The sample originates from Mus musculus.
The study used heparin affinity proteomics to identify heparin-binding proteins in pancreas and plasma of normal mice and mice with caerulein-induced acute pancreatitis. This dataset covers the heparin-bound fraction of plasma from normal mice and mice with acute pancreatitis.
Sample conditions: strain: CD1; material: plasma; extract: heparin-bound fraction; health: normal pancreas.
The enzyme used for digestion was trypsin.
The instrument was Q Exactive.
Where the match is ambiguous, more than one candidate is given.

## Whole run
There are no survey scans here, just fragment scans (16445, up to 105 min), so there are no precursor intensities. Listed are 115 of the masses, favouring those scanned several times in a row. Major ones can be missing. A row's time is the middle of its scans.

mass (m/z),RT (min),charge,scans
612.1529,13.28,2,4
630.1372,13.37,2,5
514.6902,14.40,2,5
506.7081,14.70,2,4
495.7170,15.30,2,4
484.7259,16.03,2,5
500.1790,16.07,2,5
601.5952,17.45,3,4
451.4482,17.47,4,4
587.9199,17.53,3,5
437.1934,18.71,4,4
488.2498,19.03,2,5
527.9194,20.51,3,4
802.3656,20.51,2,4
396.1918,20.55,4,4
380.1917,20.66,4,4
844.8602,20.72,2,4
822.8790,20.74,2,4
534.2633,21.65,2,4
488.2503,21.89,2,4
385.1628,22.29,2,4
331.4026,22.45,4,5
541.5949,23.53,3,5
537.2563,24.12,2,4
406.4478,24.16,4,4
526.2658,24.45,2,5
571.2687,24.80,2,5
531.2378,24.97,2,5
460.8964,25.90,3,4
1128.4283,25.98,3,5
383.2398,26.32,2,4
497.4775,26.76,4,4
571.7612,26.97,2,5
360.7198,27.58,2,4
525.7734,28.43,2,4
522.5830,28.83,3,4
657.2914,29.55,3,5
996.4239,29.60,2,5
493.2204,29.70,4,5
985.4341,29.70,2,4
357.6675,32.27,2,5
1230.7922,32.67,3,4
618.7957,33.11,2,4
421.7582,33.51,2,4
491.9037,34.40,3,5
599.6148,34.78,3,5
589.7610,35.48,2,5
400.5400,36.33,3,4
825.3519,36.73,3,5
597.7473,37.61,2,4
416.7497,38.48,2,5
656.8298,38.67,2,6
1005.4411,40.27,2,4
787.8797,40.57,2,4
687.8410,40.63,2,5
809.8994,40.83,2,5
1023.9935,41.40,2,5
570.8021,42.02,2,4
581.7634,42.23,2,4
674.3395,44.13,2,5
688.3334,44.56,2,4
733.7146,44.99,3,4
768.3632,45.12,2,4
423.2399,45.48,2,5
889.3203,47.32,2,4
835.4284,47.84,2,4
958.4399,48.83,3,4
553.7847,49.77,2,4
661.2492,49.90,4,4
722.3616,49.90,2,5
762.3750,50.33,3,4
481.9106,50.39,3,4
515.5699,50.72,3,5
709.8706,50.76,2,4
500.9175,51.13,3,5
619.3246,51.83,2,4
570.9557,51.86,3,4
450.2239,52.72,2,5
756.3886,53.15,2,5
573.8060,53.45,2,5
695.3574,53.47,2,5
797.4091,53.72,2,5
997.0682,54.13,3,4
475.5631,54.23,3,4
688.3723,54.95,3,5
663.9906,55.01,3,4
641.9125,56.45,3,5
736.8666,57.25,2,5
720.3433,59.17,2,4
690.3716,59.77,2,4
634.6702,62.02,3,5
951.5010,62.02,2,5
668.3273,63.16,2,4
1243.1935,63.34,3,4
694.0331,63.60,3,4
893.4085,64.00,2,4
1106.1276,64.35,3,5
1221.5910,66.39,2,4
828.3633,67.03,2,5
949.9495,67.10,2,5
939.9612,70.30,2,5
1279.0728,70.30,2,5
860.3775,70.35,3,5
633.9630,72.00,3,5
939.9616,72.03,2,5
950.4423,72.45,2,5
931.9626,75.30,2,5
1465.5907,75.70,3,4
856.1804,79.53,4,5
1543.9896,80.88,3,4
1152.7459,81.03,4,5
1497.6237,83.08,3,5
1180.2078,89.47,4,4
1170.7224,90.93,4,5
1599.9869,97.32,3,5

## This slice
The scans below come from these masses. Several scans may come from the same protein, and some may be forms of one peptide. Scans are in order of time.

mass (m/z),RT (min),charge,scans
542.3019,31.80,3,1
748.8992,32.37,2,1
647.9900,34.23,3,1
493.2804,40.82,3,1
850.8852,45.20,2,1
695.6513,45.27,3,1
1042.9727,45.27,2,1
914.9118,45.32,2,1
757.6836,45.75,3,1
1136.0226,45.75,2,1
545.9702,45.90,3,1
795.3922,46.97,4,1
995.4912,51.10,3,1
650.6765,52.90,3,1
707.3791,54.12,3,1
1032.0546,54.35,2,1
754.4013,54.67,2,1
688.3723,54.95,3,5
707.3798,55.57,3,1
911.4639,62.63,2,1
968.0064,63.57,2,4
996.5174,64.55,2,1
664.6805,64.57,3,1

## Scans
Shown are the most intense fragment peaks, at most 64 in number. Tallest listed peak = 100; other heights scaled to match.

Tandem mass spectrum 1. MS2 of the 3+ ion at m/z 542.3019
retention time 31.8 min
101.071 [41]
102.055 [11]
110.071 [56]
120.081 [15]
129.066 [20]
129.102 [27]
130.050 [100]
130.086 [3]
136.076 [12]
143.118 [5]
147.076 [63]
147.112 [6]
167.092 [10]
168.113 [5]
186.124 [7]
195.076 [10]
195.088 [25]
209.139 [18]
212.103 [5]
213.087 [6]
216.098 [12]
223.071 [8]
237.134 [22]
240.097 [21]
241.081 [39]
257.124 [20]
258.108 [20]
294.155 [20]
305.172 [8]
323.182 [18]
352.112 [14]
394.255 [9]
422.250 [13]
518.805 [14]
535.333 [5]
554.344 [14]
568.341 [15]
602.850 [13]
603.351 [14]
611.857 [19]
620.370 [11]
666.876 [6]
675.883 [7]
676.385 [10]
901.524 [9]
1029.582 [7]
Peak labels: 130.050 y1-NH3, 147.076 y1, 110.071 immonium H, 101.071 immonium Q, 195.088 internal GH, 237.134 internal HV, 129.066 y1-H2O, 257.124 y2-H2O, 258.108 y2-NH3, 294.155 internal GHV, 611.857 b11^2, 323.182 b3, 209.139 internal HV-CO, 120.081 immonium F, 568.341 b10^2, 603.351 b11-H2O^2 iso1, 518.805 b9^2, 602.850 b11-H2O^2, 422.250 b4, 216.098 internal SQ, 167.092 internal GH-CO, 676.385 b12^2 iso1, 394.255 a4, 305.172 b3-H2O, 186.124 b2, 675.883 b12^2, 666.876 b12-H2O^2, 168.113 b2-H2O, 535.333 b5
Best candidate: KGHVLFRPTVSQQQ (prob. 99%)
Source protein: Inter-alpha-trypsin inhibitor heavy chain H1 (Itih1, Q61702)

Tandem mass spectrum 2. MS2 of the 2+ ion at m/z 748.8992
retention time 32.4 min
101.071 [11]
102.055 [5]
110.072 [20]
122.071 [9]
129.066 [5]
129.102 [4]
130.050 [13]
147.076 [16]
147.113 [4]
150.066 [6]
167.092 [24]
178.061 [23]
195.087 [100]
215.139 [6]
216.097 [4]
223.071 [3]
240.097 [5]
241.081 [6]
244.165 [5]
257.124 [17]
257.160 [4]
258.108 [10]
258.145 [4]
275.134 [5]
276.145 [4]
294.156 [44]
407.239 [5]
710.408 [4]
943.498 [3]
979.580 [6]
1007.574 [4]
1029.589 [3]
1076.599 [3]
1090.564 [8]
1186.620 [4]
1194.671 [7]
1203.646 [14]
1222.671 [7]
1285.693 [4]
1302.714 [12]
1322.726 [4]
Compared with scan 1, the neutral mass is about 128.10 Da lighter. Recurring here: scan 1's y1. Moved by the same mass: that scan's b3 to 195.087 (b2 here), b4 to 294.156 (b3 here), b5 to 407.239 (b4 here).
Peak labels: 195.087 b2, 294.156 b3, 167.092 a2, 110.072 immonium H, 257.124 y2-H2O, 147.076 y1, 1203.646 y10, 130.050 y1-NH3, 1302.714 y11, 101.071 immonium Q, 258.108 y2-NH3, 1090.564 y9, 1222.671 b11, 1194.671 a11, 979.580 a9, 407.239 b4, 275.134 y2, 129.066 y1-H2O, 216.097 internal SQ, 276.145 b3-H2O, 1186.620 y10-NH3, 710.408 b6, 1007.574 b9, 1285.693 y11-NH3, 943.498 y8, 1076.599 b10-H2O
Best candidate: GHVLFRPTVSQQQ (prob. 99%)
Source protein: Inter-alpha-trypsin inhibitor heavy chain H1 (Itih1, Q61702)

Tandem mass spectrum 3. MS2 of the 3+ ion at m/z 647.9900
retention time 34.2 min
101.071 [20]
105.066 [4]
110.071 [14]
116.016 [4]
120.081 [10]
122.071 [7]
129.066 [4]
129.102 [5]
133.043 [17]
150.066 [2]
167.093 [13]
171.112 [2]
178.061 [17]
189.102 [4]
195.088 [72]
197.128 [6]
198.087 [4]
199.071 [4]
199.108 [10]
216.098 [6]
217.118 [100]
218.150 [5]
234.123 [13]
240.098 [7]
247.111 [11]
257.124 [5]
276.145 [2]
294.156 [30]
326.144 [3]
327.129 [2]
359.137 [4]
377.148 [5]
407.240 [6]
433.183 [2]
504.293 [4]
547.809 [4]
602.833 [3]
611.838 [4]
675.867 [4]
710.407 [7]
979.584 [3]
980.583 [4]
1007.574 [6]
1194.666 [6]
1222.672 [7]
Compared with scan 2, this peptide measures about 445.16 Da heavier. Shared peaks include scan 2's b2, b3, b4, b6, b9 and b11.
Peak labels: 217.118 y2, 195.088 b2, 294.156 b3, 101.071 immonium Q, 133.043 immonium C(cam), 110.071 immonium H, 167.093 a2, 120.081 immonium F, 199.108 y2-H2O, 710.407 b6, 1222.672 b11, 216.098 internal SQ, 1194.666 a11, 1007.574 b9, 407.240 b4, 257.124 internal QQ, 377.148 y3, 359.137 y3-H2O, 547.809 b10^2, 504.293 b9^2, 611.838 b11^2, 675.867 b12^2, 198.087 internal SQ-H2O, 980.583 a9 iso1, 979.584 a9, 602.833 b11-H2O^2, 276.145 b3-H2O
Best candidate: GHVLFRPTVSQQQSC[+57.0215]PT (prob. 99%)
Source protein: Inter-alpha-trypsin inhibitor heavy chain H1 (Itih1, Q61702)

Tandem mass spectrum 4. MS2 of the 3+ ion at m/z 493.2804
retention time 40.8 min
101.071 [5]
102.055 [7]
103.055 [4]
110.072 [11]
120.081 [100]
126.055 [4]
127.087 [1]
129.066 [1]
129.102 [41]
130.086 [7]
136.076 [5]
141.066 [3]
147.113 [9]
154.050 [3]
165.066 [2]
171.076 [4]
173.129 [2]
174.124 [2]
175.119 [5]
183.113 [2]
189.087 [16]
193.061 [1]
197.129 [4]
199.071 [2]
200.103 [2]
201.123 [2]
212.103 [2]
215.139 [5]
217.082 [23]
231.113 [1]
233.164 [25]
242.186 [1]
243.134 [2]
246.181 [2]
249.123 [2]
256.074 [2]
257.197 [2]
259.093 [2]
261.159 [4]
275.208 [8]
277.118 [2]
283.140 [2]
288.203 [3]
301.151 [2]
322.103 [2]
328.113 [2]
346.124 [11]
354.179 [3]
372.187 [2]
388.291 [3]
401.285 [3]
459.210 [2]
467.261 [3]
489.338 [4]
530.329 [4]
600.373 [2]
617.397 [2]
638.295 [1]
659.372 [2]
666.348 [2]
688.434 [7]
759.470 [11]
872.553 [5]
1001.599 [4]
Peak labels: 120.081 immonium F, 129.102 y1-H2O, 233.164 a2, 217.082 internal SE, 189.087 internal SE-CO, 346.124 internal SEE, 759.470 y7, 147.113 y1, 275.208 y2, 130.086 y1-NH3, 688.434 y6, 102.055 immonium E, 101.071 immonium Q, 215.139 internal TI, 872.553 y8, 1001.599 y9, 261.159 b2, 489.338 y4, 197.129 internal TI-H2O, 388.291 y3, 328.113 internal SEE-H2O, 259.093 internal EE, 617.397 y5, 201.123 internal LS, 199.071 internal SE-H2O, 301.151 internal AQT, 183.113 internal LS-H2O, 283.140 internal AQT-H2O, 243.134 internal EL, 173.129 internal LS-CO, 459.210 internal LSEE, 200.103 internal AQ, 600.373 y5-NH3, 372.187 internal AAQT, 257.197 y2-H2O, 242.186 internal IK
Best candidate: FLSEELAAQTIKK (prob. 99%)
Source protein: Inter-alpha-trypsin inhibitor heavy chain H1 (Itih1, Q61702)

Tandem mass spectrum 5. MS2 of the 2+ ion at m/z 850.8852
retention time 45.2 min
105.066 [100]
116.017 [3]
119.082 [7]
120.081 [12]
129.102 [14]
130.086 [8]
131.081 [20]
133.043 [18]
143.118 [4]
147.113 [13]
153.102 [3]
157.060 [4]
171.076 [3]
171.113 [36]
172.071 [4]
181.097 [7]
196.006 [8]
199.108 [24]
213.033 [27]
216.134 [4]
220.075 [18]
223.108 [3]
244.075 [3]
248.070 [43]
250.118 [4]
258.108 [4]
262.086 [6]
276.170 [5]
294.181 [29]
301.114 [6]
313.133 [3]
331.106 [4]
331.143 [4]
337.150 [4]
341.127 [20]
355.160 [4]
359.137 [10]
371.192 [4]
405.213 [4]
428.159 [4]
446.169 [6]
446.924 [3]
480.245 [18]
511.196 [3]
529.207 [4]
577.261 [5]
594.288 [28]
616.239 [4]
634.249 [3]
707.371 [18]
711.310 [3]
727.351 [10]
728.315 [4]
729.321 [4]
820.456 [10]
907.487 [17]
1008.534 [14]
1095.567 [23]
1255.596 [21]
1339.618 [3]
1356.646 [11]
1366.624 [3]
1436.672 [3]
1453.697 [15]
Peak labels: 248.070 b2, 171.113 internal PT-CO, 294.181 y2, 594.288 y5, 199.108 internal PT, 1095.567 y10, 1255.596 y11, 341.127 internal C[+57.0215]PT-H2O, 480.245 y4, 220.075 a2, 133.043 immonium C(cam), 707.371 y6, 907.487 y8, 1453.697 y13, 129.102 y1-H2O, 1008.534 y9, 147.113 y1, 120.081 immonium F, 1356.646 y12, 820.456 y7, 359.137 internal C[+57.0215]PT, 727.351 y13^2, 130.086 y1-NH3, 181.097 internal PT-H2O, 301.114 internal NGE, 446.169 b4, 262.086 internal TC[+57.0215], 577.261 y5-NH3, 276.170 y2-H2O, 428.159 b4-H2O, 405.213 y3-H2O, 172.071 internal NG, 1436.672 y13-NH3, 244.075 internal TC[+57.0215]-H2O, 634.249 internal PTC[+57.0215]STS, 1339.618 y12-NH3
Best candidate: SC[+57.0215]PTC[+57.0215]STSLLNGEFK (prob. 99%)
Source protein: Inter-alpha-trypsin inhibitor heavy chain H1 (Itih1, Q61702)

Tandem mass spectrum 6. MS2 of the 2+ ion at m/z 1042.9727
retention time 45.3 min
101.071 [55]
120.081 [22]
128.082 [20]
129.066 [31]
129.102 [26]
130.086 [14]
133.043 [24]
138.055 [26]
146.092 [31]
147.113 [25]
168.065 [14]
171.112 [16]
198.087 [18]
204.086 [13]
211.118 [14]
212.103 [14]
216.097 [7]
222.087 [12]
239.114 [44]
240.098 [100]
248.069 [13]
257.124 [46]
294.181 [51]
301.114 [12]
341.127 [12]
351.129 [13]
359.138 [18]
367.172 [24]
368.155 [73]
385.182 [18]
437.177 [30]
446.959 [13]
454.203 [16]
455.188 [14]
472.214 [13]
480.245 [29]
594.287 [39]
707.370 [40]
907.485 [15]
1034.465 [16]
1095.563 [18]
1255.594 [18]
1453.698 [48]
Against scan 5, the neutral mass is about 384.17 Da heavier. Recurring here: scan 5's y2, y4, y5, y6, y8, y10, y11 and y13.
Peak labels: 240.098 b2-NH3, 368.155 b3-NH3, 101.071 a1, 294.181 y2, 1453.698 y13, 257.124 b2, 239.114 b2-H2O, 707.370 y6, 594.287 y5, 480.245 y4, 129.102 y1-H2O, 147.113 y1, 367.172 b3-H2O, 133.043 immonium C(cam), 120.081 immonium F, 1095.563 y10, 385.182 b3, 198.087 internal QS-H2O, 359.138 internal C[+57.0215]PT, 1255.594 y11, 454.203 b4-H2O, 1034.465 precursor-NH3^2, 907.485 y8, 130.086 y1-NH3, 455.188 b4-NH3, 472.214 b4, 248.069 internal SC[+57.0215], 341.127 internal C[+57.0215]PT-H2O, 301.114 internal NGE, 216.097 internal QS
Best candidate: QQQSC[+57.0215]PTC[+57.0215]STSLLNGEFK (prob. 99%)
Source protein: Inter-alpha-trypsin inhibitor heavy chain H1 (Itih1, Q61702)

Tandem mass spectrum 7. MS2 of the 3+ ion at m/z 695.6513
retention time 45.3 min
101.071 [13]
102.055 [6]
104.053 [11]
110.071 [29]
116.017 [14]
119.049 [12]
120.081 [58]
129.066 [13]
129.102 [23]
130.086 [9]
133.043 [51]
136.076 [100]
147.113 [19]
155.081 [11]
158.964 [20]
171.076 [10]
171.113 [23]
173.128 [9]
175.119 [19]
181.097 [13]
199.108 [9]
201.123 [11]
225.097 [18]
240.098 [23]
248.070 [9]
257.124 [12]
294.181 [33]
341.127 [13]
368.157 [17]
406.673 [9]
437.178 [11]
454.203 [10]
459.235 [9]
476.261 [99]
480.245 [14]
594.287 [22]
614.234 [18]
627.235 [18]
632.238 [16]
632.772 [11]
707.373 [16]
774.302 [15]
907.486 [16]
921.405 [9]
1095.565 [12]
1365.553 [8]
The same neutral mass as scan 6, at another charge and at about the same time. The peaks in common include scan 6's b2, y1, y2, y4, y5, y6, y8 and y10.
Peak labels: 120.081 immonium F, 133.043 immonium C(cam), 294.181 y2, 129.102 y1-H2O, 240.098 b2-NH3, 594.287 y5, 147.113 y1, 614.234 b5-H2O, 368.157 b3-NH3, 707.373 y6, 907.486 y8, 480.245 y4, 101.071 a1, 257.124 b2, 1095.565 y10, 454.203 b4-H2O, 130.086 y1-NH3, 102.055 immonium E
Best candidate: QQQSC[+57.0215]PTC[+57.0215]STSLLNGEFK (prob. 99%)
Source protein: Inter-alpha-trypsin inhibitor heavy chain H1 (Itih1, Q61702)

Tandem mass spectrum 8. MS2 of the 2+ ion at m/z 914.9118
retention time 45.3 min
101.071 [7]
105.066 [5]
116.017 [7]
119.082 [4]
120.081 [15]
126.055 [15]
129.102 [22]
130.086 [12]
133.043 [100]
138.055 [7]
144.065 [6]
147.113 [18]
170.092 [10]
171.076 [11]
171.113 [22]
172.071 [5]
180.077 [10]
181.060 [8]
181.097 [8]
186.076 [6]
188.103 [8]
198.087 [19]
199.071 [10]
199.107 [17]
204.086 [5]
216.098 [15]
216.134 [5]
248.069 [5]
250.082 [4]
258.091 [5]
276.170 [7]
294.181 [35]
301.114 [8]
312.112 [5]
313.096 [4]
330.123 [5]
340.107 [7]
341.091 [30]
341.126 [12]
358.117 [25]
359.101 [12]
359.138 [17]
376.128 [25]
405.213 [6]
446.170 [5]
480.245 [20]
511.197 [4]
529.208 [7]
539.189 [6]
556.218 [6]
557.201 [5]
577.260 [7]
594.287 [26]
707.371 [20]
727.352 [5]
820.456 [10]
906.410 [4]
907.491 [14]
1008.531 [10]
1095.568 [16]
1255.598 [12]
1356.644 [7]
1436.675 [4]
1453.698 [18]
Relative to scan 5, the neutral mass is about 128.05 Da heavier. Recurring here: that scan's y7, y8, y9, y10, y11, y12, y13 and y13^2. Moved by the same mass: scan 5's b2 to 376.128 (b3 here).
Peak labels: 133.043 immonium C(cam), 294.181 y2, 594.287 y5, 358.117 b3-H2O, 376.128 b3, 171.113 internal PT-CO, 129.102 y1-H2O, 480.245 y4, 707.371 y6, 198.087 b2-H2O, 147.113 y1, 1453.698 y13, 199.107 internal PT, 359.138 internal C[+57.0215]PT, 1095.568 y10, 216.098 b2, 120.081 immonium F, 907.491 y8, 1255.598 y11, 341.126 internal C[+57.0215]PT-H2O, 359.101 b3-NH3, 130.086 y1-NH3, 1008.531 y9, 199.071 b2-NH3, 820.456 y7, 188.103 a2, 301.114 internal NGE, 181.097 internal PT-H2O, 101.071 a1, 1356.644 y12, 577.260 y5-NH3, 276.170 y2-H2O, 556.218 b5-H2O, 405.213 y3-H2O, 258.091 internal C[+57.0215]P, 557.201 b5-NH3, 446.170 internal SC[+57.0215]PT, 248.069 internal SC[+57.0215], 172.071 internal NG, 727.352 y13^2, 1436.675 y13-NH3
Best candidate: QSC[+57.0215]PTC[+57.0215]STSLLNGEFK (prob. 99%)
Source protein: Inter-alpha-trypsin inhibitor heavy chain H1 (Itih1, Q61702)

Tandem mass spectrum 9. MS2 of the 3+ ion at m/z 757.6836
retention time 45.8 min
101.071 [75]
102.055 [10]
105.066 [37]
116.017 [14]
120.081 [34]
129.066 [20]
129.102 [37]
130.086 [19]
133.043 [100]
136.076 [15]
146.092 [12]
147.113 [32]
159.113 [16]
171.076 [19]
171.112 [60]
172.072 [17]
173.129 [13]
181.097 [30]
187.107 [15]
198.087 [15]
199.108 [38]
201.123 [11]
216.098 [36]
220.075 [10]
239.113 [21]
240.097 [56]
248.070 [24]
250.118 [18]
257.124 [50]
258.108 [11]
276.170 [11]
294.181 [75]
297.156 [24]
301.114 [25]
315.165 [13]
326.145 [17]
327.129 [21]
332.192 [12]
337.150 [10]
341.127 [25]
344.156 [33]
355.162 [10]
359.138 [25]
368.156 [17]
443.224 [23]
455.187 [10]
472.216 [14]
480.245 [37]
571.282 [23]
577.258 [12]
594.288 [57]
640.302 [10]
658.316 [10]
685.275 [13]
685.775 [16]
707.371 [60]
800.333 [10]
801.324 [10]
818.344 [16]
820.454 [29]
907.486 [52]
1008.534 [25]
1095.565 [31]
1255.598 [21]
Relative to scan 7, the neutral mass is about 186.10 Da heavier. Recurring here: scan 7's y1, y2, y4, y5, y6, y8 and y10. Shifted by that mass: scan 7's b2 to 443.224 (b4 here).
Peak labels: 133.043 immonium C(cam), 294.181 y2, 101.071 immonium Q, 707.371 y6, 594.288 y5, 907.486 y8, 129.102 y1-H2O, 480.245 y4, 120.081 immonium F, 344.156 internal SQQ, 147.113 y1, 1095.565 y10, 820.454 y7, 359.138 internal C[+57.0215]PT, 301.114 internal NGE, 1008.534 y9, 341.127 internal C[+57.0215]PT-H2O, 297.156 b3-H2O, 571.282 b5, 443.224 b4, 1255.598 y11, 130.086 y1-NH3, 326.145 internal SQQ-H2O, 818.344 b7, 159.113 a2, 187.107 b2, 472.216 internal SQQQ, 315.165 b3, 577.258 y5-NH3, 276.170 y2-H2O, 640.302 b6-H2O, 102.055 immonium E, 800.333 b7-H2O, 658.316 b6, 801.324 b7-NH3
Best candidate: VSQQQSC[+57.0215]PTC[+57.0215]STSLLNGEFK (prob. 99%)
Source protein: Inter-alpha-trypsin inhibitor heavy chain H1 (Itih1, Q61702)

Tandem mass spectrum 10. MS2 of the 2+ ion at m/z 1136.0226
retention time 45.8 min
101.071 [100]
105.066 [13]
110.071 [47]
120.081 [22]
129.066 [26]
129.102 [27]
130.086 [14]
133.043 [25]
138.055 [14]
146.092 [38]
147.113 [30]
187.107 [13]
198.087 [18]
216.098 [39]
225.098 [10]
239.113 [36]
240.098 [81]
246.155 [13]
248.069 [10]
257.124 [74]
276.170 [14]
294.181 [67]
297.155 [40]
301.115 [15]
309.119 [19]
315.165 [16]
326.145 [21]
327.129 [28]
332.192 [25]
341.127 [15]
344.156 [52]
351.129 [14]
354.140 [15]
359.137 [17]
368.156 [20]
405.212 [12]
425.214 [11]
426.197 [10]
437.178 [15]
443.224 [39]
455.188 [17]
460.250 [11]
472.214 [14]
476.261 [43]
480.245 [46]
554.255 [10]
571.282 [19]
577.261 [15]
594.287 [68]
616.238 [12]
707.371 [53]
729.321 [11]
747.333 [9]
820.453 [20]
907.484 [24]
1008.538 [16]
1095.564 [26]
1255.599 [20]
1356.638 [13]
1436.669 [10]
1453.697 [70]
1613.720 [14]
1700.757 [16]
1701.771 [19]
Same neutral mass as scan 9, in a different charge state and at about the same time. Recurring here: that scan's y4, y5, y6, y7, y8, y9, y10 and y11.
Peak labels: 101.071 immonium Q, 257.124 internal QQ, 1453.697 y13, 594.287 y5, 294.181 y2, 707.371 y6, 344.156 internal SQQ, 480.245 y4, 297.155 b3-H2O, 443.224 b4, 216.098 internal SQ, 147.113 y1, 129.102 y1-H2O, 1095.564 y10, 133.043 immonium C(cam), 907.484 y8, 120.081 immonium F, 326.145 internal SQQ-H2O, 1255.599 y11, 820.453 y7, 571.282 b5, 1701.771 y15 iso1, 198.087 internal SQ-H2O, 359.137 internal C[+57.0215]PT, 315.165 b3, 1008.538 y9, 1700.757 y15, 301.115 internal NGE, 577.261 y5-NH3, 341.127 internal C[+57.0215]PT-H2O, 1613.720 y14, 472.214 internal SQQQ, 130.086 y1-NH3, 276.170 y2-H2O, 187.107 b2, 1356.638 y12, 405.212 y3-H2O, 425.214 b4-H2O, 554.255 b5-NH3, 426.197 b4-NH3, 248.069 internal SC[+57.0215], 1436.669 y13-NH3
Best candidate: VSQQQSC[+57.0215]PTC[+57.0215]STSLLNGEFK (prob. 99%)
Source protein: Inter-alpha-trypsin inhibitor heavy chain H1 (Itih1, Q61702)

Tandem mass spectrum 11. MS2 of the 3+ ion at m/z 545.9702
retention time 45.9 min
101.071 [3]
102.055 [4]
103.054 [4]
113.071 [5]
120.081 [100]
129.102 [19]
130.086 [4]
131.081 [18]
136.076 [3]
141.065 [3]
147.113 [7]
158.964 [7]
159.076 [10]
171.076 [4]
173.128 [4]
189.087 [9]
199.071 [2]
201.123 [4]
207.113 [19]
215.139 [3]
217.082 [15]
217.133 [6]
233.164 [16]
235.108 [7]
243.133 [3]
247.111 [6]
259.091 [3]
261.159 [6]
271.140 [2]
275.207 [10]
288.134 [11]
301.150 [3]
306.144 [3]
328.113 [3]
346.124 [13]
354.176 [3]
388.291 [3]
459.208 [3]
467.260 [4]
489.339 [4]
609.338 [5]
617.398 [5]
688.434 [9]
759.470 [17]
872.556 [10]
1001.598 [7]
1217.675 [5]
Compared with scan 4, the neutral mass is about 158.07 Da heavier. Recurring here: that scan's y2, y3, y4, y5, y6, y7, y8 and y9.
Peak labels: 120.081 immonium F, 207.113 internal SF-CO, 129.102 y1-H2O, 131.081 a2, 759.470 y7, 233.164 internal FL-CO, 217.082 internal SE, 346.124 internal SEE, 288.134 b3-H2O, 872.556 y8, 275.207 y2, 159.076 b2, 688.434 y6, 189.087 internal SE-CO, 1001.598 y9, 147.113 y1, 235.108 internal SF, 261.159 internal FL, 1217.675 y11, 609.338 y11^2, 617.398 y5, 489.339 y4, 102.055 immonium E, 173.128 internal LS-CO, 130.086 y1-NH3, 201.123 internal LS, 328.113 internal SEE-H2O, 388.291 y3, 243.133 internal EL, 259.091 internal EE, 306.144 b3, 459.208 internal LSEE, 101.071 immonium Q, 215.139 internal TI, 141.065 b2-H2O, 301.150 internal AQT, 199.071 internal SE-H2O, 271.140 internal AAQ
Best candidate: ASFLSEELAAQTIKK (prob. 99%)
Source protein: Inter-alpha-trypsin inhibitor heavy chain H1 (Itih1, Q61702)

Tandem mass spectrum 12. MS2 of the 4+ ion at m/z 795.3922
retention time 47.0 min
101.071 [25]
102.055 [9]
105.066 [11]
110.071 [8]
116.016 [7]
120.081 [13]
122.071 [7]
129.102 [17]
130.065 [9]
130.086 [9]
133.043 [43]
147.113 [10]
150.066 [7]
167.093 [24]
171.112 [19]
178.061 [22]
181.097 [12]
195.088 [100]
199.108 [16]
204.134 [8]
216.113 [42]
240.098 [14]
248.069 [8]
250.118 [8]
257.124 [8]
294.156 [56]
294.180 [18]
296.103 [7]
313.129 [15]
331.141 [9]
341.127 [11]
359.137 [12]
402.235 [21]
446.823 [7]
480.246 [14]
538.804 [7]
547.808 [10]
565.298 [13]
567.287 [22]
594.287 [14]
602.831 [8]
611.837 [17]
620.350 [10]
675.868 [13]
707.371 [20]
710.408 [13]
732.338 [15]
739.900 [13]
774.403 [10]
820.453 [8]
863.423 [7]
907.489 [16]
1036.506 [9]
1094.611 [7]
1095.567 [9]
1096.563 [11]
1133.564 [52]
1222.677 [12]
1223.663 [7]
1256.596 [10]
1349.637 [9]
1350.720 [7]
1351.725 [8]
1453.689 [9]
Compared with scan 10, the neutral mass is about 907.51 Da heavier. Shared peaks include scan 10's y2, y4, y5, y6, y7, y8, y10 and y13. Shifted by that mass: scan 10's b2 to 1094.611 (b10 here), b3 to 1222.677 (b11 here), b4 to 1350.720 (b12 here).
Peak labels: 195.088 b2, 294.156 b3, 133.043 immonium C(cam), 101.071 immonium Q, 167.093 a2, 707.371 y6, 171.112 internal PT-CO, 294.180 y2, 129.102 y1-H2O, 611.837 b11^2, 907.489 y8, 199.108 internal PT, 480.246 y4, 594.287 y5, 120.081 immonium F, 739.900 b13^2, 675.868 b12^2, 710.408 b6, 181.097 internal PT-H2O, 1222.677 b11, 359.137 internal C[+57.0215]PT, 341.127 internal C[+57.0215]PT-H2O, 1096.563 y10 iso1, 774.403 b14-H2O^2, 147.113 y1, 547.808 b10^2, 1095.567 y10, 130.086 y1-NH3, 1453.689 y13, 102.055 immonium E, 1351.725 b12 iso1, 248.069 internal SC[+57.0215], 602.831 b11-H2O^2, 110.071 immonium H, 820.453 y7, 257.124 internal QQ, 863.423 b15^2, 538.804 b10-H2O^2, 1350.720 b12, 1094.611 b10
Best candidate: GHVLFRPTVSQQQSC[+57.0215]PTC[+57.0215]STSLLNGEFK (prob. 99%)
Source protein: Inter-alpha-trypsin inhibitor heavy chain H1 (Itih1, Q61702)

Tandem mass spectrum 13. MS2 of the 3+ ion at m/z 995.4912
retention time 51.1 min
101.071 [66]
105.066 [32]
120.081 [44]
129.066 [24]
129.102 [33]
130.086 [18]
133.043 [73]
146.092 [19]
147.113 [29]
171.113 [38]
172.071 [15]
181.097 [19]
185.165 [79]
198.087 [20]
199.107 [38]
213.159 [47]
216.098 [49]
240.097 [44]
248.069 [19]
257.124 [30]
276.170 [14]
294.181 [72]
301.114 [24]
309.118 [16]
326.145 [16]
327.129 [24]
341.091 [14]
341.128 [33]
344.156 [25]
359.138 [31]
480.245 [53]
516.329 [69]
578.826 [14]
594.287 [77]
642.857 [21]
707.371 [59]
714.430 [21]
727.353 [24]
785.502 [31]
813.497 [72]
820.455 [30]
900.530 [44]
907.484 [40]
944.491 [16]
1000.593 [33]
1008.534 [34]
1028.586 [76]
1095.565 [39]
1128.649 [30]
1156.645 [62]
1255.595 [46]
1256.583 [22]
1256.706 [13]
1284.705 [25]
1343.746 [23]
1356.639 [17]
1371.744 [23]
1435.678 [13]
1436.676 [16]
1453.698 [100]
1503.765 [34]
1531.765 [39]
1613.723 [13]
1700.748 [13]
Compared with scan 12, the neutral mass is about 194.09 Da lighter. Shared peaks include that scan's y2, y4, y5, y6, y7, y8, y10 and y13. Moved by the same mass, divided by the ion's charge: scan 12's b6 to 516.329 (b4 here), b10 to 900.530 (b8 here), b11 to 1028.586 (b9 here), b12 to 1156.645 (b10 here), b12^2 to 578.826 (b10^2 here).
Peak labels: 1453.698 y13, 185.165 a2, 594.287 y5, 1028.586 b9, 133.043 immonium C(cam), 813.497 b7, 294.181 y2, 516.329 b4, 101.071 immonium Q, 1156.645 b10, 707.371 y6, 480.245 y4, 216.098 internal SQ, 213.159 b2, 1255.595 y11, 900.530 b8, 120.081 immonium F, 907.484 y8, 1531.765 b13, 1095.565 y10, 171.113 internal PT-CO, 199.107 internal PT, 1503.765 a13, 1008.534 y9, 1000.593 a9, 129.102 y1-H2O, 341.128 internal C[+57.0215]PT-H2O, 359.138 internal C[+57.0215]PT, 785.502 a7, 820.455 y7, 257.124 internal QQ, 1128.649 a10, 147.113 y1, 1284.705 b11, 344.156 internal SQQ, 727.353 y13^2, 301.114 internal NGE, 1371.744 b12, 1343.746 a12, 714.430 b6, 642.857 b11^2, 198.087 internal SQ-H2O, 248.069 internal SC[+57.0215], 181.097 internal PT-H2O, 130.086 y1-NH3, 1356.639 y12, 1436.676 y13-NH3, 326.145 internal SQQ-H2O, 172.071 internal NG, 578.826 b10^2, 276.170 y2-H2O, 1613.723 y14, 1700.748 y15, 1435.678 y13-H2O, 1256.706 a11
Best candidate: VLFRPTVSQQQSC[+57.0215]PTC[+57.0215]STSLLNGEFK (prob. 99%)
Source protein: Inter-alpha-trypsin inhibitor heavy chain H1 (Itih1, Q61702)

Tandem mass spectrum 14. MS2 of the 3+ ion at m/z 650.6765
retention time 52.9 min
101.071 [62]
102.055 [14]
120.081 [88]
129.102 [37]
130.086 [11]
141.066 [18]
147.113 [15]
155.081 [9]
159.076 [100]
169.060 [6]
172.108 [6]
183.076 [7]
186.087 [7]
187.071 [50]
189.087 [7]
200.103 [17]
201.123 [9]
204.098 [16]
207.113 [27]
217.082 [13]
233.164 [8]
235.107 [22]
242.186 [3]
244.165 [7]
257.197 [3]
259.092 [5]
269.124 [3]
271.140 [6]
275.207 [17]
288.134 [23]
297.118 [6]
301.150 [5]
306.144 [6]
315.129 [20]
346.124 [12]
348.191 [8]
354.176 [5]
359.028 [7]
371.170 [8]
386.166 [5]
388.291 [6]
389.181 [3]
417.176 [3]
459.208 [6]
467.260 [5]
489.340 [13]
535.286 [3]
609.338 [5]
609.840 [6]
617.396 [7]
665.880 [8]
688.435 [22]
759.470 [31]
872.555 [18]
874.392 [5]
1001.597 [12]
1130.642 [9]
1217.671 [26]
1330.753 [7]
Relative to scan 11, the neutral mass is about 314.12 Da heavier. Shared peaks include that scan's y4, y5, y6, y7, y8, y9, y11 and y11^2.
Peak labels: 159.076 a2, 120.081 immonium F, 101.071 immonium Q, 187.071 b2, 129.102 y1-H2O, 759.470 y7, 207.113 internal SF-CO, 1217.671 y11, 288.134 internal ASF-H2O, 235.107 internal SF, 688.435 y6, 315.129 b3, 872.555 y8, 200.103 internal AQ, 275.207 y2, 147.113 y1, 102.055 immonium E, 217.082 internal SE, 489.340 y4, 346.124 internal SEE, 1001.597 y9, 130.086 y1-NH3, 1130.642 y10, 201.123 internal LS, 665.880 y12^2, 348.191 internal SFL, 189.087 internal SE-CO, 1330.753 y12, 617.396 y5, 388.291 y3, 306.144 internal ASF, 297.118 b3-H2O, 172.108 internal AQ-CO, 459.208 internal LSEE, 271.140 internal AQA, 609.840 y11^2 iso1, 169.060 b2-H2O, 386.166 b4, 609.338 y11^2, 301.150 internal AQT, 259.092 internal EE, 257.197 y2-H2O, 242.186 internal IK
Best candidate: DAQASFLSEELAAQTIKK (prob. 99%)
Source protein: Inter-alpha-trypsin inhibitor heavy chain H1 (Itih1, Q61702)

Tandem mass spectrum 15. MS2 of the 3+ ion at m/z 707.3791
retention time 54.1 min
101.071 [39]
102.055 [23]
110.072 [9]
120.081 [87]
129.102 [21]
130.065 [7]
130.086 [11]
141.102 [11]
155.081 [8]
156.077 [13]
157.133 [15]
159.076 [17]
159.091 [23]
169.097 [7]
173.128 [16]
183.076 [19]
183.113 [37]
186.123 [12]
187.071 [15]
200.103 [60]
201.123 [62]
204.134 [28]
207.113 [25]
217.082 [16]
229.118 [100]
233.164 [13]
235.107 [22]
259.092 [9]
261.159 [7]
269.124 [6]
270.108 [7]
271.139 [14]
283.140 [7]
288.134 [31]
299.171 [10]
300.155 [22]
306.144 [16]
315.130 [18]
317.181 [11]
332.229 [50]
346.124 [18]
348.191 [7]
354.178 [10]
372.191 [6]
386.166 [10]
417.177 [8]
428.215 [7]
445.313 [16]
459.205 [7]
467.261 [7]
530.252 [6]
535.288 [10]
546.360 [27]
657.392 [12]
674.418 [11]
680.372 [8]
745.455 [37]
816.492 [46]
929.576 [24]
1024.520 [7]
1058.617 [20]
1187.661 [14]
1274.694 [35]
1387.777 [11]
Compared with scan 14, the neutral mass is about 170.11 Da heavier. Moved by the same mass: scan 14's y2 to 445.313 (y3 here), y7 to 929.576 (y8 here), y11 to 1387.777 (y12 here).
Peak labels: 229.118 b2, 120.081 immonium F, 201.123 a2, 200.103 internal AQ, 332.229 y2, 816.492 y7, 101.071 immonium Q, 745.455 y6, 1274.694 y11, 288.134 internal ASF-H2O, 546.360 y4, 207.113 internal SF-CO, 929.576 y8, 102.055 immonium E, 300.155 b3, 235.107 internal SF, 129.102 y1-H2O, 1058.617 y9, 346.124 internal SEE, 315.130 internal DAQ, 159.076 internal AS, 217.082 internal SE, 445.313 y3, 306.144 internal ASF, 187.071 internal DA, 1187.661 y10, 271.139 internal AQA, 233.164 internal FL-CO, 657.392 y5-NH3, 674.418 y5, 130.086 y1-NH3, 1387.777 y12, 386.166 internal DAQA, 259.092 internal EE, 459.205 internal LSEE, 348.191 internal SFL, 261.159 internal FL, 428.215 b4
Best candidate: LDAQASFLSEELAAQTIK[+57.0215]K (prob. 55%); LDAQASFLSEELAAQTIKK[+57.0215] (prob. 20%)
Source protein: Inter-alpha-trypsin inhibitor heavy chain H1 (Itih1, Q61702), if the peptide is right

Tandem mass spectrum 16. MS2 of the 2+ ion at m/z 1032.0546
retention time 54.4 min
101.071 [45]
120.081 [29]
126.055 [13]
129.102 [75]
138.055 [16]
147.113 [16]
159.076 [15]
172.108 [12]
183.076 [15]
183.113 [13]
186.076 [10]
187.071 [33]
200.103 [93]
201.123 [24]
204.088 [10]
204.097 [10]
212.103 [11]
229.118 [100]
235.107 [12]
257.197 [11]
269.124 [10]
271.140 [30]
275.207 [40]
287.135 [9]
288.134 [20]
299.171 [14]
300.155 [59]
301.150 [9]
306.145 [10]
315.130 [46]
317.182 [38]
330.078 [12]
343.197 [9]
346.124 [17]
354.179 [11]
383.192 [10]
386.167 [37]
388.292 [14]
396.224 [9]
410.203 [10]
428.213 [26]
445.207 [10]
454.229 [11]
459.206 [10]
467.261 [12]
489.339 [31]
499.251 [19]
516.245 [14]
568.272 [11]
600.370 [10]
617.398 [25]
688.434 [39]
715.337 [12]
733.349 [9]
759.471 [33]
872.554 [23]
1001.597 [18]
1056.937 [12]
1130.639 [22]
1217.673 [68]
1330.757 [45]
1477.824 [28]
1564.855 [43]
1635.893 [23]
Against scan 14, this peptide measures about 113.09 Da heavier. The peaks in common include that scan's y5, y6, y7, y8, y9, y10, y11 and y12. Moved by the same mass: that scan's b2 to 300.155 (b3 here), b3 to 428.213 (b4 here), b4 to 499.251 (b5 here).
Peak labels: 229.118 b2, 200.103 internal AQ, 129.102 y1-H2O, 1217.673 y11, 300.155 b3, 315.130 internal DAQ, 101.071 immonium Q, 1330.757 y12, 1564.855 y14, 275.207 y2, 688.434 y6, 386.167 internal DAQA, 187.071 internal DA, 759.471 y7, 489.339 y4, 271.140 internal AQA, 120.081 immonium F, 1477.824 y13, 428.213 b4, 617.398 y5, 201.123 a2, 872.554 y8, 1635.893 y15, 1130.639 y10, 288.134 internal ASF-H2O, 499.251 b5, 1001.597 y9, 346.124 internal SEE, 147.113 y1, 159.076 internal AS, 388.292 y3, 172.108 internal AQ-CO, 715.337 b7-H2O, 235.107 internal SF, 257.197 y2-H2O, 568.272 b6-H2O, 410.203 b4-H2O, 459.206 internal LSEE, 600.370 y5-NH3, 269.124 internal QAS-H2O, 306.145 internal ASF, 287.135 internal QAS, 343.197 internal QTI, 733.349 b7, 301.150 internal AQT
Best candidate: LDAQASFLSEELAAQTIKK (prob. 99%)
Source protein: Inter-alpha-trypsin inhibitor heavy chain H1 (Itih1, Q61702)

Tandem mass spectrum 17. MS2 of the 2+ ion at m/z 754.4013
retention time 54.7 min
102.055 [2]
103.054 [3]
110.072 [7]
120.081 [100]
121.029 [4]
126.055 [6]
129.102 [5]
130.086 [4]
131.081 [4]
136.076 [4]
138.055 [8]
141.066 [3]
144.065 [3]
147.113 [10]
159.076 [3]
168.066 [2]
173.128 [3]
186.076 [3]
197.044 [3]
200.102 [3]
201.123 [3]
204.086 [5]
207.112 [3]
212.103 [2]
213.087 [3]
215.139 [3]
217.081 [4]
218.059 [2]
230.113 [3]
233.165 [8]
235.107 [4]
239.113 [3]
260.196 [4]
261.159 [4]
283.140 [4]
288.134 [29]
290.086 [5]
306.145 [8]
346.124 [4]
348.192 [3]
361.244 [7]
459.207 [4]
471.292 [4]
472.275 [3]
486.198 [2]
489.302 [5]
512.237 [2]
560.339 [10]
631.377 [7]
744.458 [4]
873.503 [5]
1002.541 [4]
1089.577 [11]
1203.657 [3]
Against scan 11, this peptide measures about 128.10 Da lighter. The peaks in common include scan 11's b2, b3 and y1. Shifted by that mass: that scan's y3 to 260.196 (y2 here), y4 to 361.244 (y3 here), y5 to 489.302 (y4 here), y6 to 560.339 (y5 here), y7 to 631.377 (y6 here).
Peak labels: 120.081 immonium F, 288.134 b3-H2O, 1089.577 y10, 560.339 y5, 147.113 y1, 233.165 internal FL-CO, 306.145 b3, 361.244 y3, 631.377 y6, 873.503 y8, 129.102 y1-H2O, 489.302 y4, 346.124 internal SEE, 217.081 internal SE, 261.159 internal FL, 235.107 internal SF, 1002.541 y9, 130.086 y1-NH3, 459.207 internal LSEE, 260.196 y2, 744.458 y7, 131.081 a2, 471.292 y4-H2O, 173.128 internal LS-CO, 141.066 b2-H2O, 159.076 b2, 201.123 internal LS, 207.112 internal SF-CO, 348.192 internal SFL, 472.275 y4-NH3, 230.113 internal QT, 215.139 internal TI, 200.102 internal AQ, 102.055 immonium E, 212.103 internal QT-H2O
Best candidate: ASFLSEELAAQTIK (prob. 99%)
Source protein: Inter-alpha-trypsin inhibitor heavy chain H1 (Itih1, Q61702)

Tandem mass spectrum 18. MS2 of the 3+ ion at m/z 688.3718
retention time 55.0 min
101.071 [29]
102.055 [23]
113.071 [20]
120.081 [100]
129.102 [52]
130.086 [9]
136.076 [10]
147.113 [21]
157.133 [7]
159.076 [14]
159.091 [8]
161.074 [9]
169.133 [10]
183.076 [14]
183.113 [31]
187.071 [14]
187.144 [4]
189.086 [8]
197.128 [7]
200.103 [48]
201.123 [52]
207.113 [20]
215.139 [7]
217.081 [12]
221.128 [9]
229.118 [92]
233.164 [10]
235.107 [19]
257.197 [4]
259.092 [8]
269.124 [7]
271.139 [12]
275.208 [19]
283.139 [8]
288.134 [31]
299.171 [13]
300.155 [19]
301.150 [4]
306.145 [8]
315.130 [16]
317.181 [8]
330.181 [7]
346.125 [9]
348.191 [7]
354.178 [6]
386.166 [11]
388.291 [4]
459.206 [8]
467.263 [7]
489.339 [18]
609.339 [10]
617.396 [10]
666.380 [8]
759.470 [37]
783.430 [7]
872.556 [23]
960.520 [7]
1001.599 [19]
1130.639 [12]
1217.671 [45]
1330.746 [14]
Same neutral mass as scan 16, at another charge. Recurring here: scan 16's y4, y5, y7, y8, y9, y10, y11 and y12.
Peak labels: 120.081 immonium F, 229.118 b2, 129.102 y1-H2O, 201.123 a2, 200.103 internal AQ, 1217.671 y11, 759.470 y7, 288.134 internal ASF-H2O, 101.071 immonium Q, 102.055 immonium E, 872.556 y8, 147.113 y1, 207.113 internal SF-CO, 275.208 y2, 1001.599 y9, 235.107 internal SF, 300.155 b3, 489.339 y4, 315.130 internal DAQ, 187.071 internal DA, 1330.746 y12, 159.076 internal AS, 271.139 internal AQA, 217.081 internal SE, 1130.639 y10, 386.166 internal DAQA, 609.339 y11^2, 617.396 y5, 346.125 internal SEE, 130.086 y1-NH3, 259.092 internal EE, 459.206 internal LSEE, 283.139 internal AQT-H2O, 306.145 internal ASF, 189.086 internal SE-CO, 215.139 internal TI, 348.191 internal SFL, 197.128 internal TI-H2O, 330.181 internal SFL-H2O, 388.291 y3, 257.197 y2-H2O, 301.150 internal AQT, 187.144 internal TI-CO
Best candidate: LDAQASFLSEELAAQTIKK (prob. 99%)
Source protein: Inter-alpha-trypsin inhibitor heavy chain H1 (Itih1, Q61702)

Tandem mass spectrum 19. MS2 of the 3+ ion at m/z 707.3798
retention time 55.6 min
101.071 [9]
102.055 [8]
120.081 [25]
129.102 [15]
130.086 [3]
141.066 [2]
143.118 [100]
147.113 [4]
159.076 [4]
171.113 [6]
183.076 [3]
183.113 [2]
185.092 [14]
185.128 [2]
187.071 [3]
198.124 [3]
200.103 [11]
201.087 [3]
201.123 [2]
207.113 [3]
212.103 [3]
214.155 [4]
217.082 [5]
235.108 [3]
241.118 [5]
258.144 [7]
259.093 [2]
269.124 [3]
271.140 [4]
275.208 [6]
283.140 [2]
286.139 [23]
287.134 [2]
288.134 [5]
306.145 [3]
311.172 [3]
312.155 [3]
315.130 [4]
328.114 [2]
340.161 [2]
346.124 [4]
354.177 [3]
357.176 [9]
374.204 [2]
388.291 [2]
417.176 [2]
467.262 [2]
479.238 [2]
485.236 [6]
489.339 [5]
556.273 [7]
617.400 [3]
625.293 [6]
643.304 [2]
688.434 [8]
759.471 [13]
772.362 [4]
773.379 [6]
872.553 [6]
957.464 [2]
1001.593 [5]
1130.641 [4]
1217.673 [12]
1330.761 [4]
Compared with scan 16, the neutral mass is about 57.02 Da heavier. Recurring here: scan 16's y5, y6, y7, y8, y9, y10, y11 and y12. Shifted by that mass: that scan's b2 to 286.139, b3 to 357.176, b4 to 485.236, b5 to 556.273.
Peak labels: 143.118 a1, 120.081 immonium F, 286.139 b2, 129.102 y1-H2O, 759.471 y7, 1217.673 y11, 200.103 internal AQ, 357.176 b3, 101.071 immonium Q, 688.434 y6, 102.055 immonium E, 556.273 b5, 258.144 a2, 625.293 b6-H2O, 275.208 y2, 171.113 b1, 872.553 y8, 485.236 b4, 217.082 internal SE, 288.134 internal ASF-H2O, 489.339 y4, 1001.593 y9, 1130.641 y10, 159.076 internal AS, 147.113 y1, 315.130 internal DAQ, 1330.761 y12, 772.362 b7-H2O, 346.124 internal SEE, 271.140 internal AQA, 235.108 internal SF, 269.124 internal QAS-H2O, 207.113 internal SF-CO, 617.400 y5, 130.086 y1-NH3, 306.145 internal ASF, 187.071 internal DA, 287.134 internal QAS, 388.291 y3, 185.128 internal LA, 328.114 internal SEE-H2O, 183.113 internal LS-H2O, 201.123 internal LS, 141.066 internal AS-H2O, 259.093 internal EE, 643.304 b6
Best candidate: [+57.0215]-LDAQASFLSEELAAQTIKK (prob. 90%)
Source protein: Inter-alpha-trypsin inhibitor heavy chain H1 (Itih1, Q61702)

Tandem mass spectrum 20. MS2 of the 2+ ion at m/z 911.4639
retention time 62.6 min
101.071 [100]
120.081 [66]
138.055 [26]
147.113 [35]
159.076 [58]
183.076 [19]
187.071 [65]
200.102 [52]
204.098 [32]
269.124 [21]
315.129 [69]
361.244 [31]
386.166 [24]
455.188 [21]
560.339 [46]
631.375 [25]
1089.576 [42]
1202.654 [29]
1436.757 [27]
Compared with scan 14, this peptide measures about 128.09 Da lighter. The peaks in common include scan 14's b2, b3, b4 and y1. Moved by the same mass: scan 14's y4 to 361.244 (y3 here), y6 to 560.339 (y5 here), y7 to 631.375 (y6 here), y11 to 1089.576 (y10 here), y12 to 1202.654 (y11 here).
Peak labels: 101.071 immonium Q, 315.129 b3, 120.081 immonium F, 187.071 b2, 159.076 a2, 200.102 internal AQ, 560.339 y5, 1089.576 y10, 147.113 y1, 361.244 y3, 1202.654 y11, 1436.757 y13, 631.375 y6, 386.166 b4, 455.188 b5-H2O
Best candidate: DAQASFLSEELAAQTIK (prob. 99%)
Source protein: Inter-alpha-trypsin inhibitor heavy chain H1 (Itih1, Q61702)

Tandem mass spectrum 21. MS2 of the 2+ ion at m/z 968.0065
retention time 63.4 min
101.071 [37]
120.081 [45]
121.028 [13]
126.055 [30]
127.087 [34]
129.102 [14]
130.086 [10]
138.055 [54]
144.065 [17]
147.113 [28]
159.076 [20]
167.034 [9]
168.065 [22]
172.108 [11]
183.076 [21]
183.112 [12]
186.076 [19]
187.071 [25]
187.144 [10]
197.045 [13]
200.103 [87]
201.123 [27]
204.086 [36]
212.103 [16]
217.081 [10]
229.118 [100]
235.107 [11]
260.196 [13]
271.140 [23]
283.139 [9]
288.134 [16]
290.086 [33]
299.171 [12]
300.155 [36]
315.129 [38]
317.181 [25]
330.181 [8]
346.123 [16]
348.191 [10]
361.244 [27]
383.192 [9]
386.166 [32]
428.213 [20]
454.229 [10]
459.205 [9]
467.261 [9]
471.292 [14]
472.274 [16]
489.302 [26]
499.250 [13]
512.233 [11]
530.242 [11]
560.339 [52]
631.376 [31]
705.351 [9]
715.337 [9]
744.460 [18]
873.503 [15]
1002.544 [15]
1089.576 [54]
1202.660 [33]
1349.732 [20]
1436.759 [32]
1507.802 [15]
Compared with scan 20, this peptide measures about 113.09 Da heavier. Shared peaks include that scan's y1, y3, y5, y6, y10, y11 and y13. Shifted by that mass: scan 20's b2 to 300.155 (b3 here), b3 to 428.213 (b4 here), b4 to 499.250 (b5 here).
Peak labels: 229.118 b2, 200.103 internal AQ, 1089.576 y10, 560.339 y5, 120.081 immonium F, 315.129 internal DAQ, 101.071 immonium Q, 300.155 b3, 1202.660 y11, 1436.759 y13, 386.166 internal DAQA, 631.376 y6, 147.113 y1, 201.123 a2, 361.244 y3, 489.302 y4, 187.071 internal DA, 271.140 internal AQA, 159.076 internal AS, 1349.732 y12, 428.213 b4, 744.460 y7, 346.123 internal SEE, 472.274 y4-NH3, 1507.802 y14, 873.503 y8, 1002.544 y9, 129.102 y1-H2O, 471.292 y4-H2O, 499.250 b5, 260.196 y2, 172.108 internal AQ-CO, 235.107 internal SF, 217.081 internal SE, 130.086 y1-NH3, 348.191 internal SFL, 459.205 internal LSEE, 715.337 b7-H2O, 330.181 internal SFL-H2O
Best candidate: LDAQASFLSEELAAQTIK (prob. 99%)
Source protein: Inter-alpha-trypsin inhibitor heavy chain H1 (Itih1, Q61702)

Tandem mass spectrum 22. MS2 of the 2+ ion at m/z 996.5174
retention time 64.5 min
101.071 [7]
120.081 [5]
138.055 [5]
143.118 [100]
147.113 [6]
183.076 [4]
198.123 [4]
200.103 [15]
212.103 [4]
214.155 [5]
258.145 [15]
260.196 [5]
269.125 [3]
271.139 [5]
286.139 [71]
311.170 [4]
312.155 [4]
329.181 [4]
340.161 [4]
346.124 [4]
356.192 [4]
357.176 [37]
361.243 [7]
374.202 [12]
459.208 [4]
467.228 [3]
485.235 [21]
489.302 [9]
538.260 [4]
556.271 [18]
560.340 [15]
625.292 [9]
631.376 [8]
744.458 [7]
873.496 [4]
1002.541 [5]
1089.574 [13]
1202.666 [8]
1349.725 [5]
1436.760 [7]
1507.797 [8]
Relative to scan 21, this peptide measures about 57.02 Da heavier. The peaks in common include that scan's y7, y8, y9, y10, y11, y12, y13 and y14. Moved by the same mass: scan 21's b2 to 286.139, b3 to 357.176, b4 to 485.235, b5 to 556.271.
Peak labels: 143.118 a1, 286.139 b2, 357.176 b3, 485.235 b4, 556.271 b5, 560.340 y5, 200.103 internal AQ, 258.145 a2, 1089.574 y10, 625.292 b6-H2O, 489.302 y4, 631.376 y6, 1202.666 y11, 1507.797 y14, 1436.760 y13, 101.071 immonium Q, 744.458 y7, 361.243 y3, 147.113 y1, 271.139 internal AQA, 1349.725 y12, 1002.541 y9, 120.081 immonium F, 260.196 y2, 346.124 internal SEE, 459.208 internal LSEE, 873.496 y8, 538.260 b5-H2O, 329.181 a3, 467.228 b4-H2O
Best candidate: [+57.0215]-LDAQASFLSEELAAQTIK (prob. 70%)
Source protein: Inter-alpha-trypsin inhibitor heavy chain H1 (Itih1, Q61702), if the peptide is right

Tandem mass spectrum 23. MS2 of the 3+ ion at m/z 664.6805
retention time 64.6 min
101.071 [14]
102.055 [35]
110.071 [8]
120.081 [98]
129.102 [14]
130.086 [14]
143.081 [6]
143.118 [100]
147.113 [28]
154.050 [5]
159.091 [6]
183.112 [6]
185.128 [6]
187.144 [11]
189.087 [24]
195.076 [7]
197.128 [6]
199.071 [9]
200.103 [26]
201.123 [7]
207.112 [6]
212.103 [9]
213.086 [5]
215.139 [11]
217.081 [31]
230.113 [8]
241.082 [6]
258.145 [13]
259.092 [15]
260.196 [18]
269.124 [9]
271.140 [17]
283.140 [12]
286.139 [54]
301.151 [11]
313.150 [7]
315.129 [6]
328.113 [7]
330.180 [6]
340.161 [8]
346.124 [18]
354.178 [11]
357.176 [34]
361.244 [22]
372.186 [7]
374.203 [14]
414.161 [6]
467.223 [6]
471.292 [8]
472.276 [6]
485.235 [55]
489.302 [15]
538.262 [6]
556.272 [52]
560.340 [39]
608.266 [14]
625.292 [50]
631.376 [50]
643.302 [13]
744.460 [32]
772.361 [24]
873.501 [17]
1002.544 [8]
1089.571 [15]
Against scan 21, this peptide measures about 57.02 Da heavier. The peaks in common include that scan's y3, y4, y5, y6, y7, y8, y9 and y10. Moved by the same mass: that scan's b2 to 286.139, b3 to 357.176, b4 to 485.235, b5 to 556.272.
Peak labels: 143.118 a1, 120.081 immonium F, 485.235 b4, 286.139 b2, 556.272 b5, 625.292 b6-H2O, 631.376 y6, 560.340 y5, 102.055 immonium E, 357.176 b3, 744.460 y7, 217.081 internal SE, 147.113 y1, 200.103 internal AQ, 189.087 internal SE-CO, 772.361 b7-H2O, 361.244 y3, 260.196 y2, 346.124 internal SEE, 271.140 internal AQA, 873.501 y8, 259.092 internal EE, 1089.571 y10, 489.302 y4, 130.086 y1-NH3, 101.071 immonium Q, 129.102 y1-H2O, 258.145 a2, 643.302 b6, 283.140 internal AQT-H2O, 187.144 internal TI-CO, 301.151 internal AQT, 215.139 internal TI, 199.071 internal SE-H2O, 212.103 internal QT-H2O, 471.292 y4-H2O, 230.113 internal QT, 1002.544 y9, 372.186 internal AAQT, 201.123 internal LS, 328.113 internal SEE-H2O, 315.129 internal DAQ, 241.082 internal EE-H2O, 472.276 y4-NH3, 538.262 b5-H2O, 185.128 internal LA, 183.112 internal LS-H2O, 197.128 internal TI-H2O, 143.081 internal AA, 467.223 b4-H2O
Best candidate: [+57.0215]-LDAQASFLSEELAAQTIK (prob. 75%)
Source protein: Inter-alpha-trypsin inhibitor heavy chain H1 (Itih1, Q61702), if the peptide is right

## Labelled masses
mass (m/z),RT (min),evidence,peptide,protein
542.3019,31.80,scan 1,KGHVLFRPTVSQQQ,Itih1
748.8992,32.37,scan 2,GHVLFRPTVSQQQ,Itih1
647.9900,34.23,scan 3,GHVLFRPTVSQQQSC[+57.0215]PT,Itih1
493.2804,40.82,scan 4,FLSEELAAQTIKK,Itih1
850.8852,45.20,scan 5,SC[+57.0215]PTC[+57.0215]STSLLNGEFK,Itih1
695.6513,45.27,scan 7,QQQSC[+57.0215]PTC[+57.0215]STSLLNGEFK,Itih1
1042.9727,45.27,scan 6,QQQSC[+57.0215]PTC[+57.0215]STSLLNGEFK,Itih1
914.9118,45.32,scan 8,QSC[+57.0215]PTC[+57.0215]STSLLNGEFK,Itih1
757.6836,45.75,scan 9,VSQQQSC[+57.0215]PTC[+57.0215]STSLLNGEFK,Itih1
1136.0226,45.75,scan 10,VSQQQSC[+57.0215]PTC[+57.0215]STSLLNGEFK,Itih1
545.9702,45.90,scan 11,ASFLSEELAAQTIKK,Itih1
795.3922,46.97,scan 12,GHVLFRPTVSQQQSC[+57.0215]PTC[+57.0215]STSLLNGEFK,Itih1
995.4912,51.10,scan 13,VLFRPTVSQQQSC[+57.0215]PTC[+57.0215]STSLLNGEFK,Itih1
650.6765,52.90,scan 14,DAQASFLSEELAAQTIKK,Itih1
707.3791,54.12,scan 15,LDAQASFLSEELAAQTIK[+57.0215]K (uncertain),"Itih1, if the peptide is right"
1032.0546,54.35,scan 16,LDAQASFLSEELAAQTIKK,Itih1
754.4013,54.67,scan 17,ASFLSEELAAQTIK,Itih1
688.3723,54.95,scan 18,LDAQASFLSEELAAQTIKK,Itih1
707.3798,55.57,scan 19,[+57.0215]-LDAQASFLSEELAAQTIKK,Itih1
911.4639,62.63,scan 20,DAQASFLSEELAAQTIK,Itih1
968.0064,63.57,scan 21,LDAQASFLSEELAAQTIK,Itih1
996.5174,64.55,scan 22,[+57.0215]-LDAQASFLSEELAAQTIK (uncertain),"Itih1, if the peptide is right"
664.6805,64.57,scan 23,[+57.0215]-LDAQASFLSEELAAQTIK (uncertain),"Itih1, if the peptide is right"

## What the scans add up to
- Scans 1, 2, 3, 4, 5, 6, 7, 8, 9, 10, 11, 12, 13, 14, 16, 17, 18, 19, 20 and 21: 16 peptides of Inter-alpha-trypsin inhibitor heavy chain H1 (Itih1, Q61702). These scans cover residues 202-220 and 226-254 of its 907 residues. Scans 15, 22 and 23 may belong here too.